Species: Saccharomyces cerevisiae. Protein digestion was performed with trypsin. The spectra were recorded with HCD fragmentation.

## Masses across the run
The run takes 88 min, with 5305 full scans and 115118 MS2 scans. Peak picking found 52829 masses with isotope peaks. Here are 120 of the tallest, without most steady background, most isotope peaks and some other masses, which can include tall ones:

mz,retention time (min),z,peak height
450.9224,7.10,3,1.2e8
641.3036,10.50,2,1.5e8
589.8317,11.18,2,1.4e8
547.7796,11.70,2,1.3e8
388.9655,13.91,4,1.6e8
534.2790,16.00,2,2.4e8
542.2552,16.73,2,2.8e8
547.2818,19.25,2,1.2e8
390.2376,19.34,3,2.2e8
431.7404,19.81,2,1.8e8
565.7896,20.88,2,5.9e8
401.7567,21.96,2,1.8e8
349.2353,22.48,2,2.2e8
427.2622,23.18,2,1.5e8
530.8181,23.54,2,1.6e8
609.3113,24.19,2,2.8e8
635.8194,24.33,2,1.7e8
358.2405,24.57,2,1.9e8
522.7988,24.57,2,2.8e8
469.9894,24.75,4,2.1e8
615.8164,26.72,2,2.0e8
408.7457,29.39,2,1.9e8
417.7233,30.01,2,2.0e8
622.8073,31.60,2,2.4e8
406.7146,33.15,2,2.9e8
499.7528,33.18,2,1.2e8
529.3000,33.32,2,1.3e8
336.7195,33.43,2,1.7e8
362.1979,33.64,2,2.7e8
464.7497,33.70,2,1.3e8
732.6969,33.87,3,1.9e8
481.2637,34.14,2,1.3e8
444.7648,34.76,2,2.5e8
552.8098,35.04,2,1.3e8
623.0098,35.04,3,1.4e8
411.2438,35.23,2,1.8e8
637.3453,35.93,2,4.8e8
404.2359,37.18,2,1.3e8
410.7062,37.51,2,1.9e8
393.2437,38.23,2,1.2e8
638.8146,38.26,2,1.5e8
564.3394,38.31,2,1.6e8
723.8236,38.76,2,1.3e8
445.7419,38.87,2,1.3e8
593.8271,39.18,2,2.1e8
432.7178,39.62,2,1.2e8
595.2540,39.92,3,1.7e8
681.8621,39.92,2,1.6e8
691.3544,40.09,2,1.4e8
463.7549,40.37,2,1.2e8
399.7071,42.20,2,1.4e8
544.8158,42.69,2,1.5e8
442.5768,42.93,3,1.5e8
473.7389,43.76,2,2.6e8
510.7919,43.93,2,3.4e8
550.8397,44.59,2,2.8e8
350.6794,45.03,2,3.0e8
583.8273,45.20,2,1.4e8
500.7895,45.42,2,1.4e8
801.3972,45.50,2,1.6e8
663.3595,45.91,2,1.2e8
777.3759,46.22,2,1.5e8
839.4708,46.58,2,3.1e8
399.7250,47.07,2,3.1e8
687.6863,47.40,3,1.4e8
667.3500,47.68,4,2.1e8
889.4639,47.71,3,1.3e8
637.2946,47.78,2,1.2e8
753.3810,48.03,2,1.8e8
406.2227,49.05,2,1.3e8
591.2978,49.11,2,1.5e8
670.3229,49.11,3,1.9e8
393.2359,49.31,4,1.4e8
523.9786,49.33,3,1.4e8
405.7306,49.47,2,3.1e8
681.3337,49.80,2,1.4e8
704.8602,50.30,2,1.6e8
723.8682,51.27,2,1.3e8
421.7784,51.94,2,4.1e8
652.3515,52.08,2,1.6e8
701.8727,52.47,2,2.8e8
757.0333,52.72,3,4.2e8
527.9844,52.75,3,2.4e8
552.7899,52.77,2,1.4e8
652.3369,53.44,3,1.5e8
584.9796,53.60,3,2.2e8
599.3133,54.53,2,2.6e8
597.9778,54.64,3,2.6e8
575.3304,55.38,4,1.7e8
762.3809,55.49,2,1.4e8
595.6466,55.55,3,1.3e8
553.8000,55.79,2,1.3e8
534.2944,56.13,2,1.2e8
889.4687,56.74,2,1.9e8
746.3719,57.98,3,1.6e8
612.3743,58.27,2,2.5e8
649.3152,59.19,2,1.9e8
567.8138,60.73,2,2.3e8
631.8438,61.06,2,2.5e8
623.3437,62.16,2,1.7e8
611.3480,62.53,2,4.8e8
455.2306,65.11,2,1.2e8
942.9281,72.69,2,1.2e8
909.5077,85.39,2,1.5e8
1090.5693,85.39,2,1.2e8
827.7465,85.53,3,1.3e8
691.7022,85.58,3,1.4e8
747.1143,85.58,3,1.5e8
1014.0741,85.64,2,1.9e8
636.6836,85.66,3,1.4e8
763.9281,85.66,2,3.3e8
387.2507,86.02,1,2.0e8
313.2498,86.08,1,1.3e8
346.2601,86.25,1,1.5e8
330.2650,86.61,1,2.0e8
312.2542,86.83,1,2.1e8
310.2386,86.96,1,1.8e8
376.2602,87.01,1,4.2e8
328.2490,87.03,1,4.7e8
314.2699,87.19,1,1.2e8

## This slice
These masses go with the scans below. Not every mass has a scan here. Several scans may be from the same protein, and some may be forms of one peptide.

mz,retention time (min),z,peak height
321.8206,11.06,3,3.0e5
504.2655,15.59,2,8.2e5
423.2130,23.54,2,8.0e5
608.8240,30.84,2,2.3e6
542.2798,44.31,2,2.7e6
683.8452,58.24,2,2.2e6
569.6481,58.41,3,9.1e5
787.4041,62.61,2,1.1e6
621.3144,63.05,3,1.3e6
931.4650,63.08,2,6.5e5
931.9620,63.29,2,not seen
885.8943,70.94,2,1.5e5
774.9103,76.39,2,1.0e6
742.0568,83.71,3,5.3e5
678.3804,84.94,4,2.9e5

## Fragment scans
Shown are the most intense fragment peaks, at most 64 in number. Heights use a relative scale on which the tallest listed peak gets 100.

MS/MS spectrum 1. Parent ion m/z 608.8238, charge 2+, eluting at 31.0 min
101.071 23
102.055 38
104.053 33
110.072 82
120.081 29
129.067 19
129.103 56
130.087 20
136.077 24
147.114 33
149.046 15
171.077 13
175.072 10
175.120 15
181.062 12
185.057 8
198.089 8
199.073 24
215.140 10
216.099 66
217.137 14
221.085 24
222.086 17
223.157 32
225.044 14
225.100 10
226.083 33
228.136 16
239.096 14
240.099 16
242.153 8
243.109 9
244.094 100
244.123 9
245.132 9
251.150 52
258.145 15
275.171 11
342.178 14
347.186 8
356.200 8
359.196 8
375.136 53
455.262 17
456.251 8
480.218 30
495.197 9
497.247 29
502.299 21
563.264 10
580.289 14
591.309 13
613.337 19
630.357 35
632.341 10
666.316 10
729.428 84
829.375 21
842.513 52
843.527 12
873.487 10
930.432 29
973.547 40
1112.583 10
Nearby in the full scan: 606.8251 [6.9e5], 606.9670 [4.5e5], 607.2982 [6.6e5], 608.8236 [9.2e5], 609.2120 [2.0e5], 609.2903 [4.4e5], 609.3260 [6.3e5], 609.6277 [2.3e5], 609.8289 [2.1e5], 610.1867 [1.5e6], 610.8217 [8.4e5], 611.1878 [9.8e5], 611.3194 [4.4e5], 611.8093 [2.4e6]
Best candidate: NEMIVQNLQK [99%]
From: Leucine--tRNA ligase, mitochondrial (NAM2, P11325)
What each peak is: 147.114 y1 | 275.171 y2 | 502.299 y4 | 630.357 y5 | 729.428 y6 | 842.513 y7 | 973.547 y8 | 244.094 b2 | 375.136 b3 | 129.103 y1-18 | 130.087 y1-17 | 258.145 y2-17 | 613.337 y5-17 | 226.083 b2-18 | 216.099 a2 | 217.137 int(MI-28) | 228.136 int(VQ) | 243.109 int(QN) | 245.132 int(MI) | 342.178 int(VQN) | 455.262 int(IVQN) | 101.071 imm(Q) | 102.055 imm(E) | 104.053 imm(M)

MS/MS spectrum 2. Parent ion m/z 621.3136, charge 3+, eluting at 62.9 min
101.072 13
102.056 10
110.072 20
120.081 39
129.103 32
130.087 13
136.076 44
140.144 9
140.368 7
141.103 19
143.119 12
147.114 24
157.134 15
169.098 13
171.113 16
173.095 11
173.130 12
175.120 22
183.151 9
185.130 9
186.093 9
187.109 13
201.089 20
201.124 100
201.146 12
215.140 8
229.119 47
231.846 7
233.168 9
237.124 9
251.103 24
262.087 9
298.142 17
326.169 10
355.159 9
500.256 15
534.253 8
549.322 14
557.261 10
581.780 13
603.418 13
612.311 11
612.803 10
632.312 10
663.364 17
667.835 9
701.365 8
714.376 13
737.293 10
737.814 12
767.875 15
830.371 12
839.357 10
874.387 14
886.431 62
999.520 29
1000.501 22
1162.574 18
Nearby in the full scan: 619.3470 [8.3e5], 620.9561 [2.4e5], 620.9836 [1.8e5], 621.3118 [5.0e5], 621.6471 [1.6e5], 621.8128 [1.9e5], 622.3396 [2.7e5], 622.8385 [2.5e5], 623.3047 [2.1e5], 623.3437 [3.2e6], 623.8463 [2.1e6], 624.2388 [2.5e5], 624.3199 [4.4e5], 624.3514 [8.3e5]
Best candidate: DIVAEATYLGDHTMAVR [99%]
From: Cytochrome c oxidase subunit 3 (COX3, P00420)
What each peak is: 175.120 y1 | 714.376 y6 | 886.431 y8 | 999.520 y9 | 500.256 y9^2+ | 1162.574 y10 | 632.312 y11^2+ | 667.835 y12^2+ | 767.875 y14^2+ | 229.119 b2 | 201.124 a2 | 143.119 int(VA-28) | 171.113 int(VA) | 173.095 int(AT) | 201.089 int(AE) | 102.056 imm(E) | 110.072 imm(H) | 136.076 imm(Y)

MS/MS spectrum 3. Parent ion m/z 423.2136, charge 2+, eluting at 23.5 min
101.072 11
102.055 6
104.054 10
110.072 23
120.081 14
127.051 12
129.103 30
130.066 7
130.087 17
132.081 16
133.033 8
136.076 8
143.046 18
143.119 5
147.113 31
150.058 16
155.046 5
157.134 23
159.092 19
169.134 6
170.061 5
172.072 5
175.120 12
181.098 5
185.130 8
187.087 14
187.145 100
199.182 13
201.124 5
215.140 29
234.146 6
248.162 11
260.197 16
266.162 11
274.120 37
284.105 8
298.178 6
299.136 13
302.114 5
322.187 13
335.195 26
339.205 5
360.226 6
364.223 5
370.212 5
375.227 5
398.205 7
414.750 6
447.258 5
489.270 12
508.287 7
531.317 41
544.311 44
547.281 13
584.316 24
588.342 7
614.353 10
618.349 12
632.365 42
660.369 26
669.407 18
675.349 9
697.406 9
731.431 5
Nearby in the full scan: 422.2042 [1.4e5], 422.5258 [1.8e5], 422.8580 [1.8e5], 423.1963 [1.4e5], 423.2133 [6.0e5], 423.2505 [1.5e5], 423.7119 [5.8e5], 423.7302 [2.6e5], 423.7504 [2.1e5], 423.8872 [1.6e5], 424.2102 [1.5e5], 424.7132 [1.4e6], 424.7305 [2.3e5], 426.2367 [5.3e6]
Best candidate: DWPSNVK [70%]; or anything else [30%]
From: Leucine--tRNA ligase, mitochondrial (NAM2, P11325), if the peptide is right
What each peak is: 147.113 y1 | 360.226 y3 | 447.258 y4 | 544.311 y5 | 302.114 b2 | 129.103 y1-18 | 130.087 y1-17 | 284.105 b2-18 | 274.120 a2 | 159.092 imm(W)

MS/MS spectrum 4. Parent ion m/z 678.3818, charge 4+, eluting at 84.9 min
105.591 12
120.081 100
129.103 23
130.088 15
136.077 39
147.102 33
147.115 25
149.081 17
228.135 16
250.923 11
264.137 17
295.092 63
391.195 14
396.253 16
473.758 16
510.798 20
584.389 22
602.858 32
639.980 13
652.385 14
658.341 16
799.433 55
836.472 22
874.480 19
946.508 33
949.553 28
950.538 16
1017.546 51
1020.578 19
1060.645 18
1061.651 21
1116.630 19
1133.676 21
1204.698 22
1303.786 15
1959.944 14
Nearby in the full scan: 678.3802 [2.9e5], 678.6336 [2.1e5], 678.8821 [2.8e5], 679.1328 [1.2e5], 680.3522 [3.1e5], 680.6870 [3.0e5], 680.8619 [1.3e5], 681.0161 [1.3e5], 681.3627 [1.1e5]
Best candidate: TTRPETLFAVQYVALALDHPIVQK [90%]
From: Leucine--tRNA ligase, mitochondrial (NAM2, P11325)
What each peak is: 147.115 y1 | 584.389 y5 | 836.472 y7 | 949.553 y8 | 1020.578 y9 | 510.798 y9^2+ | 1133.676 y10 | 1204.698 y11 | 602.858 y11^2+ | 1303.786 y12 | 652.385 y12^2+ | 799.433 b7 | 946.508 b8 | 473.758 b8^2+ | 1017.546 b9 | 129.103 y1-18 | 130.088 y1-17 | 1116.630 y10-17 | 874.480 y16-17^2+ | 228.135 int(VQ) | 120.081 imm(F) | 136.077 imm(Y)

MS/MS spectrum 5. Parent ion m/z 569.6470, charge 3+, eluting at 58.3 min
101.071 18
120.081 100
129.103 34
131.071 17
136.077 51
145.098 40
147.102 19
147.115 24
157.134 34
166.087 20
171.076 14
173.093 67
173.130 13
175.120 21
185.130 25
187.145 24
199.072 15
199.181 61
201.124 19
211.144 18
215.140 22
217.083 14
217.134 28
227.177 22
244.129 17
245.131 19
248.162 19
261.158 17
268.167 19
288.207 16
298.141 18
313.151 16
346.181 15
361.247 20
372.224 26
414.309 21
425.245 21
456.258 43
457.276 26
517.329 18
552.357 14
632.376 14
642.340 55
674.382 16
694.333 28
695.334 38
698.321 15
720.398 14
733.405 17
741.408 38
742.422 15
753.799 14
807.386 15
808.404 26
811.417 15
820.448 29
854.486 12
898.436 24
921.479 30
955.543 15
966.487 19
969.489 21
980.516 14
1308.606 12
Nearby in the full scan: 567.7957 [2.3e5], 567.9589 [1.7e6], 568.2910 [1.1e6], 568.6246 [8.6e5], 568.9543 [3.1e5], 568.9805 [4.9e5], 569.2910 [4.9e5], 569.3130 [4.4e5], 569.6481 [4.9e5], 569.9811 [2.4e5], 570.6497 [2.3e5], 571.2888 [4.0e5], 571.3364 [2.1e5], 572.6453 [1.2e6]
Best candidate: IIDTVPFTSTDGVLTK [99%]
From: Leucine--tRNA ligase, mitochondrial (NAM2, P11325)
What each peak is: 147.115 y1 | 248.162 y2 | 361.247 y3 | 517.329 y5 | 632.376 y6 | 733.405 y7 | 820.448 y8 | 921.479 y9 | 227.177 b2 | 129.103 y1-18 | 425.245 b4-18 | 199.181 a2 | 346.181 int(PFT) | 120.081 imm(F)

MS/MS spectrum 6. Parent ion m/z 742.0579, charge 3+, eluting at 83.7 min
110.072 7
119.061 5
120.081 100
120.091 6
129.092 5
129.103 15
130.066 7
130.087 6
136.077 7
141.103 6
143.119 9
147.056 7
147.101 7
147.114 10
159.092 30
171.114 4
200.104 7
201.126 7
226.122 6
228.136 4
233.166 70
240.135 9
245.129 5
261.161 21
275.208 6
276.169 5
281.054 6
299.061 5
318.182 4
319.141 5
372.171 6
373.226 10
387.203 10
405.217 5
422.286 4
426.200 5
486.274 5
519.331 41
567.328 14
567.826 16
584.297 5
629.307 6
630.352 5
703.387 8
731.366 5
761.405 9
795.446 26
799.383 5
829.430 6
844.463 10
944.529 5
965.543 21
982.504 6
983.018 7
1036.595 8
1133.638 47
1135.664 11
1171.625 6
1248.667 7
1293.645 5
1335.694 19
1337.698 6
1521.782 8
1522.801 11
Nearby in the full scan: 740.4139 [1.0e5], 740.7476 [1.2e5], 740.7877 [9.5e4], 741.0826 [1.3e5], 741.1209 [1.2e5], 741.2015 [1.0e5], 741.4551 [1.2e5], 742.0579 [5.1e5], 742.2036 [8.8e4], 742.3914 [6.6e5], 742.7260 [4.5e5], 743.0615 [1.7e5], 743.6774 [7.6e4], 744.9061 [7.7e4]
Best candidate: FLGSINAWSDPAGIFEPFKK [99%]
From: Leucine--tRNA ligase, mitochondrial (NAM2, P11325)
What each peak is: 147.114 y1 | 275.208 y2 | 519.331 y4 | 795.446 y6 | 965.543 y8 | 1036.595 y9 | 1133.638 y10 | 567.328 y10^2+ | 1248.667 y11 | 1335.694 y12 | 1521.782 y13 | 761.405 y13^2+ | 982.504 y18^2+ | 261.161 b2 | 318.182 b3 | 405.217 b4 | 703.387 b7 | 129.103 y1-18 | 130.087 y1-17 | 630.352 y5-18 | 387.203 b4-18 | 233.166 a2 | 143.119 int(LG-28) | 171.114 int(LG) | 201.126 int(SI) | 226.122 int(PAG) | 228.136 int(IN) | 245.129 int(PF) | 372.171 int(NAW) | 373.226 int(PFK) | 486.274 int(PAGIF) | 120.081 imm(F) | 159.092 imm(W) | 567.826 y10^2+ M+1

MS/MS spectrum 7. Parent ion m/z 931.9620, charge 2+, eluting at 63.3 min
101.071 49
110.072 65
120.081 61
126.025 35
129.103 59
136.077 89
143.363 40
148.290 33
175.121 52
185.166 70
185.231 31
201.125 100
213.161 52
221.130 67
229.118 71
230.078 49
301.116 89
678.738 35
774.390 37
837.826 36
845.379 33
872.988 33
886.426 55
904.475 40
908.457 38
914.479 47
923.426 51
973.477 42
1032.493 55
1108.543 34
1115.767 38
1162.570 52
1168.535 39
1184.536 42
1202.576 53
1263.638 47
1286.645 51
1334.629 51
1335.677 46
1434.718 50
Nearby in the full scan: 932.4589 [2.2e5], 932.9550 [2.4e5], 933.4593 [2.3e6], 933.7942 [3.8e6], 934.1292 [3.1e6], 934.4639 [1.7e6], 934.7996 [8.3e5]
Best candidate: DIVAEATYLGDHTMAVR picked at isotope +1 [65%]; or KDYSHFDRIPSPSSAR [10%]; or anything else [25%]
The evidence is split between these peptides.
From: Cytochrome c oxidase subunit 3 (COX3, P00420), if the peptide is right
What each peak is for the first candidate: 175.121 y1 | 886.426 y8 | 1162.570 y10 | 1263.638 y11 | 1334.629 y12 | 229.118 b2 | 201.125 a2 | 110.072 imm(H) | 136.077 imm(Y)

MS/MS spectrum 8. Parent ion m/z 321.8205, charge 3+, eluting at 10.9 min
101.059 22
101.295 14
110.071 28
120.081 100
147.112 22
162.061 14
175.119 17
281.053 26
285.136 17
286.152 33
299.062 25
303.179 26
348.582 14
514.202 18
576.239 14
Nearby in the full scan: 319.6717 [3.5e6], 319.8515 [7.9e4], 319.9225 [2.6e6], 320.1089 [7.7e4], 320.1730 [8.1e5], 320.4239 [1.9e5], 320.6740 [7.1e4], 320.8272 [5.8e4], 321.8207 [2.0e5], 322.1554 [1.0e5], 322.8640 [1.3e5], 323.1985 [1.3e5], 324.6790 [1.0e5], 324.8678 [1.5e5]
Best candidate: FHNDFQR [80%]; or anything else [20%]
From: Leucine--tRNA ligase, mitochondrial (NAM2, P11325), if the peptide is right
What each peak is: 175.119 y1 | 303.179 y2 | 285.136 b2 | 514.202 b4 | 286.152 y2-17 | 110.071 imm(H) | 120.081 imm(F)

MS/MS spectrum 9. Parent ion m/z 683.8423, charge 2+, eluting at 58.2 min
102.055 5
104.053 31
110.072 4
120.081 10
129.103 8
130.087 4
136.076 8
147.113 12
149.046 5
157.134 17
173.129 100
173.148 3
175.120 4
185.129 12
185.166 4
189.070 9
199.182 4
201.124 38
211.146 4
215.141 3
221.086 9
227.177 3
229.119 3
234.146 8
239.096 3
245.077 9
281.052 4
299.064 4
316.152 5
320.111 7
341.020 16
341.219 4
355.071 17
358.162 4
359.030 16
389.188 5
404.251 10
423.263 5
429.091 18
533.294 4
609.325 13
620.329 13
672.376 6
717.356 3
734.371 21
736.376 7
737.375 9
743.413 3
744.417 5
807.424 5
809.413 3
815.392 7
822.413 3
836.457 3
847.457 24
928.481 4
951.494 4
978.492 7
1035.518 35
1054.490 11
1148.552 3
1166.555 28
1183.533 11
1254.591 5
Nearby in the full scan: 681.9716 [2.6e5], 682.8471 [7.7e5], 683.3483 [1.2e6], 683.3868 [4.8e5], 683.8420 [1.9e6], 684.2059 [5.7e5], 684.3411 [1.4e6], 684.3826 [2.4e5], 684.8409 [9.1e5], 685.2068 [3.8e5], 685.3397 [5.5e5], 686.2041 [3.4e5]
Best candidate: SIMGMLNSEGLSK [99%]
From: Leucine--tRNA ligase, mitochondrial (NAM2, P11325)
What each peak is: 147.113 y1 | 234.146 y2 | 404.251 y4 | 533.294 y5 | 620.329 y6 | 734.371 y7 | 847.457 y8 | 978.492 y9 | 1035.518 y10 | 1166.555 y11 | 201.124 b2 | 389.188 b4 | 129.103 y1-18 | 130.087 y1-17 | 1148.552 y11-18 | 173.129 a2 | 189.070 int(MG) | 320.111 int(MGM) | 102.055 imm(E) | 104.053 imm(M)

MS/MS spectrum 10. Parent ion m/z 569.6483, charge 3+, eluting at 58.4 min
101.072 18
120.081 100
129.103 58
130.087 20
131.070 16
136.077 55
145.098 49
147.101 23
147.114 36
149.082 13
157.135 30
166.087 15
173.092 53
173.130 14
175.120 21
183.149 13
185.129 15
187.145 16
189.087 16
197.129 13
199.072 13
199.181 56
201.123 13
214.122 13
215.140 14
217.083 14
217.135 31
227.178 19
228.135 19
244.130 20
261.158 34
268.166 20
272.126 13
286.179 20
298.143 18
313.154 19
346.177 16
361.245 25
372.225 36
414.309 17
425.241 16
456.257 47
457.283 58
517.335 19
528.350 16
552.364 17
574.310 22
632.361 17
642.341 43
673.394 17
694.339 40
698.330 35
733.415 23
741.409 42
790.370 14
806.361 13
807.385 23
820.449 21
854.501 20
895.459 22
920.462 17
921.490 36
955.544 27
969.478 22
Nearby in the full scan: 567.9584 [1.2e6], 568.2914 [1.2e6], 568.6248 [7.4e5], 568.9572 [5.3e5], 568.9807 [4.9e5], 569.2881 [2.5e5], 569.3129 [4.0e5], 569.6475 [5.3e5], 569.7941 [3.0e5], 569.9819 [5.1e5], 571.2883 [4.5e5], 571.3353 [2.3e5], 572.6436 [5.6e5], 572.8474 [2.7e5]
Same precursor as scan 5 and at about the same time. The peaks in common include that scan's b2, y1, y3, y5, y6, y7, y8 and y9.
Best candidate: IIDTVPFTSTDGVLTK [99%]
From: Leucine--tRNA ligase, mitochondrial (NAM2, P11325)
What each peak is: 147.114 y1 | 361.245 y3 | 517.335 y5 | 632.361 y6 | 733.415 y7 | 820.449 y8 | 921.490 y9 | 227.178 b2 | 129.103 y1-18 | 130.087 y1-17 | 574.310 y11-18^2+ | 425.241 b4-18 | 199.181 a2 | 272.126 int(DGV) | 346.177 int(PFT) | 120.081 imm(F)

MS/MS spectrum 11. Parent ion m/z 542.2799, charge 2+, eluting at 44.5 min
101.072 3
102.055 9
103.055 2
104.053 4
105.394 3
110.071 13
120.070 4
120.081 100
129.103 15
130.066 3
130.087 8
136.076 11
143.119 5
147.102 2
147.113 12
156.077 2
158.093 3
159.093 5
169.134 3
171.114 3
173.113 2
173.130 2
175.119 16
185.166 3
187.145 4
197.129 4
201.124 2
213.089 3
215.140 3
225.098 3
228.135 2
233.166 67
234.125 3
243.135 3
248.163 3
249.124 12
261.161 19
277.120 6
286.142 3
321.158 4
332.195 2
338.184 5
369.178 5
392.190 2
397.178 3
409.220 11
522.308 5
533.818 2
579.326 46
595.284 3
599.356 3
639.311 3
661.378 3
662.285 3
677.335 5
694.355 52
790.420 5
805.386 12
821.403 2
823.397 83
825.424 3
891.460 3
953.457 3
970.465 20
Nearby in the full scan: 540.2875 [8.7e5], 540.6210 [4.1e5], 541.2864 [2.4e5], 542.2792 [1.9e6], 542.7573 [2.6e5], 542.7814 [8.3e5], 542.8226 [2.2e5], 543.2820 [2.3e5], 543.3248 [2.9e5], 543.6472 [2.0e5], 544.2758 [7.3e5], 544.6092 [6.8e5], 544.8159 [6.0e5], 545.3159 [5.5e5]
Best candidate: LFEN(+0.98)GLAYR [99%]
From: Leucine--tRNA ligase, mitochondrial (NAM2, P11325)
What each peak is: 175.119 y1 | 338.184 y2 | 409.220 y3 | 522.308 y4 | 579.326 y5 | 694.355 y6 | 823.397 y7 | 970.465 y8 | 261.161 b2 | 158.093 y1-17 | 321.158 y2-17 | 392.190 y3-17 | 805.386 y7-18 | 233.166 a2 | 143.119 int(GL-28) | 171.114 int(GL) | 249.124 int(FE-28) | 277.120 int(FE) | 286.142 int(N(+0.98)GL) | 102.055 imm(E) | 120.081 imm(F) | 136.076 imm(Y)

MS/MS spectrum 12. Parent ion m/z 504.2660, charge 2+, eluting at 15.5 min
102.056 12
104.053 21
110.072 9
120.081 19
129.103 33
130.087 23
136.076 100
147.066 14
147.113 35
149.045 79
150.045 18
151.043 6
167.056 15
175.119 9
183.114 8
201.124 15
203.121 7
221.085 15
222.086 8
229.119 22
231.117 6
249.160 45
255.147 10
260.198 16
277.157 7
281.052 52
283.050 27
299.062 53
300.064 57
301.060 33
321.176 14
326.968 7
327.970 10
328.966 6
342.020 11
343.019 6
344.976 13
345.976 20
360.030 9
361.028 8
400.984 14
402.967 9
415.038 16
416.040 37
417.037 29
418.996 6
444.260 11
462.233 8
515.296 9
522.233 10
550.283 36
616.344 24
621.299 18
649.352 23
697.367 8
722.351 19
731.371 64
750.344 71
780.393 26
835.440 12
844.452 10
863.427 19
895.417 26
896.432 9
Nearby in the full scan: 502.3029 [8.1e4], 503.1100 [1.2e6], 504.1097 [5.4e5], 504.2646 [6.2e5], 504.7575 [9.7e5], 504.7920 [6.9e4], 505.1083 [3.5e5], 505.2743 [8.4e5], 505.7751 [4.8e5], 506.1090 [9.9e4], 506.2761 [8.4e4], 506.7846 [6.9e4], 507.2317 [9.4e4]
Best candidate: YIDMPQLK [98%]
From: Ectonucleotide pyrophosphatase/phosphodiesterase 2 (NPP2, P39997)
What each peak is: 147.113 y1 | 260.198 y2 | 616.344 y5 | 731.371 y6 | 844.452 y7 | 277.157 b2 | 129.103 y1-18 | 130.087 y1-17 | 249.160 a2 | 104.053 imm(M) | 136.076 imm(Y)
Likely co-fragmented peptide: LDMVTQSSK [z=2] - 229.119 b2 | 321.176 y3 | 550.283 y5 | 649.352 y6 | 780.393 y7 | 895.417 y8

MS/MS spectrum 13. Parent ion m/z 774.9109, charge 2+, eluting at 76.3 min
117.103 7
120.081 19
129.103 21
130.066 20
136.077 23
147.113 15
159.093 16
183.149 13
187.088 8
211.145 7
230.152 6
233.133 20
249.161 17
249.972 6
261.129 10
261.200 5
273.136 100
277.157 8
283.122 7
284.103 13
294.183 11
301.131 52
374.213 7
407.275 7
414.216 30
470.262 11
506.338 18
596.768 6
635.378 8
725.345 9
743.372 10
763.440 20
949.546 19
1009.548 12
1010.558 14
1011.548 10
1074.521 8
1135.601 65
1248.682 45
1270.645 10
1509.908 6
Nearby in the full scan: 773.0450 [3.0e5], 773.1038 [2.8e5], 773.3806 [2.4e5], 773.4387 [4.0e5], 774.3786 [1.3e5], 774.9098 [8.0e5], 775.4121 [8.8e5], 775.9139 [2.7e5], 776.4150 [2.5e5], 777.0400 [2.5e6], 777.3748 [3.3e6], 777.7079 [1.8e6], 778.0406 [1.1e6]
Best candidate: NWIGESVGAELVFK [99%]
From: Leucine--tRNA ligase, mitochondrial (NAM2, P11325)
What each peak is: 147.113 y1 | 294.183 y2 | 506.338 y4 | 635.378 y5 | 763.440 y7 | 949.546 y9 | 1135.601 y11 | 1248.682 y12 | 301.131 b2 | 414.216 b3 | 129.103 y1-18 | 277.157 y2-17 | 283.122 b2-18 | 284.103 b2-17 | 273.136 a2 | 120.081 imm(F) | 159.093 imm(W)

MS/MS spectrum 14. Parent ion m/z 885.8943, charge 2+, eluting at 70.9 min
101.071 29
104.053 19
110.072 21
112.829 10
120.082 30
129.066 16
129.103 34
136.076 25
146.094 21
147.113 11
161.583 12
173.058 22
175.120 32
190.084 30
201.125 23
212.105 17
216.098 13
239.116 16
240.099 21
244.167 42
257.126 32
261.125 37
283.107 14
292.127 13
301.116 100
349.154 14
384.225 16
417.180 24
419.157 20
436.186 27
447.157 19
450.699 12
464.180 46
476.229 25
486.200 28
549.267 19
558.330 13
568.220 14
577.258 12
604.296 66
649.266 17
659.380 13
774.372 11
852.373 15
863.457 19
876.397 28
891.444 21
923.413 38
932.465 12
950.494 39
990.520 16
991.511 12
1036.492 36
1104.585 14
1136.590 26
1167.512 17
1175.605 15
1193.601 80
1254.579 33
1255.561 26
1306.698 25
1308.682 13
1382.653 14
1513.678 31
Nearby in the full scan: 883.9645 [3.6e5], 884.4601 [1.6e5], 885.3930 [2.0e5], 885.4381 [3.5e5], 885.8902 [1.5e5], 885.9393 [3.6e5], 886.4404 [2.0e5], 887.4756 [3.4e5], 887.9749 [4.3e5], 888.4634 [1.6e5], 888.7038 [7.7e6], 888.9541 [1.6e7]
Best candidate: QQMQSMLANFDWDR picked at isotope +1 [99%]
From: Leucine--tRNA ligase, mitochondrial (NAM2, P11325)
What each peak is: 175.120 y1 | 476.229 y3 | 852.373 y6 | 923.413 y7 | 1036.492 y8 | 1167.512 y9 | 1254.579 y10 | 1382.653 y11 | 1513.678 y12 | 257.126 b2 | 239.116 b2-18 | 240.099 b2-17 | 101.071 a1 | 876.397 prec-18^2+ | 104.053 imm(M) | 120.082 imm(F)

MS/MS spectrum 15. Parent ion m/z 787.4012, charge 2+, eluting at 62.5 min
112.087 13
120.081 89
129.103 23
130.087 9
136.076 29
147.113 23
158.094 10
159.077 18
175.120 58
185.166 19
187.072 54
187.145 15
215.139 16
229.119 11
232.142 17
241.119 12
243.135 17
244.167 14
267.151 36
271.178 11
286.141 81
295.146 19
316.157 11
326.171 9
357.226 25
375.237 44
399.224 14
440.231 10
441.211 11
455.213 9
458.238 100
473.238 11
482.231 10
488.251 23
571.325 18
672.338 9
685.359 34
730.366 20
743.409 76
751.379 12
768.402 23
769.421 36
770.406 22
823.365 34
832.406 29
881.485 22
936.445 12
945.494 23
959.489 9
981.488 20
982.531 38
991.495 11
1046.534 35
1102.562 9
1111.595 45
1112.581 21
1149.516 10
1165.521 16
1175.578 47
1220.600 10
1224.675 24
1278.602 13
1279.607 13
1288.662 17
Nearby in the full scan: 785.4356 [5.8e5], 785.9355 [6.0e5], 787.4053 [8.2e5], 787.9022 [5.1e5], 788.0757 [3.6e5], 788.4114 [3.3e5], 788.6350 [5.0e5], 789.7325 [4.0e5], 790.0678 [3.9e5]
Best candidate: DAVIETLM(+15.99)NLPEGR [99%]
From: Leucine--tRNA ligase, mitochondrial (NAM2, P11325)
What each peak is: 175.120 y1 | 232.142 y2 | 458.238 y4 | 571.325 y5 | 685.359 y6 | 832.406 y7 | 945.494 y8 | 1046.534 y9 | 1175.578 y10 | 1288.662 y11 | 187.072 b2 | 286.141 b3 | 399.224 b4 | 158.094 y1-17 | 440.231 y4-18 | 441.211 y4-17 | 768.402 y7-64 | 881.485 y8-64 | 982.531 y9-64 | 159.077 a2 | 112.087 imm(R-17)

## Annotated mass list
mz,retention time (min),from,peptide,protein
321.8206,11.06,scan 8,FHNDFQR (uncertain),"NAM2, if the peptide is right"
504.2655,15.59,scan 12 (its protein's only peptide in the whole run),YIDMPQLK,NPP2 (rests on one peptide)
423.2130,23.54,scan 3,DWPSNVK (uncertain),"NAM2, if the peptide is right"
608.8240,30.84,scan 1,NEMIVQNLQK,NAM2
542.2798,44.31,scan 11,LFEN(+0.98)GLAYR,NAM2
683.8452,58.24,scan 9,SIMGMLNSEGLSK,NAM2
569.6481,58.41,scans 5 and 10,IIDTVPFTSTDGVLTK,NAM2
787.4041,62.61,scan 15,DAVIETLM(+15.99)NLPEGR,NAM2
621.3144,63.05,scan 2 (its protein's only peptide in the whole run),DIVAEATYLGDHTMAVR,COX3 (rests on one peptide)
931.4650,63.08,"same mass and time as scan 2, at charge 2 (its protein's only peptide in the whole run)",DIVAEATYLGDHTMAVR,COX3 (rests on one peptide)
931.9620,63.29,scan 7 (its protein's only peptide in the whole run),DIVAEATYLGDHTMAVR picked at isotope +1 (uncertain),"COX3, if the peptide is right (rests on one peptide)"
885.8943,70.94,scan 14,QQMQSMLANFDWDR picked at isotope +1,NAM2
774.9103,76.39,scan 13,NWIGESVGAELVFK,NAM2
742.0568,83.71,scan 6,FLGSINAWSDPAGIFEPFKK,NAM2
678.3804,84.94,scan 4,TTRPETLFAVQYVALALDHPIVQK,NAM2

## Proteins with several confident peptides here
- Scans 1, 4, 5, 6, 9, 10, 11, 13, 14 and 15: 9 peptides of Leucine--tRNA ligase, mitochondrial (NAM2, P11325). These scans cover residues 124-137, 157-165, 237-250, 263-286, 392-407, 423-435, 574-593, 779-788 and 857-870 of its 894 residues. Scans 3 and 8 may belong here too.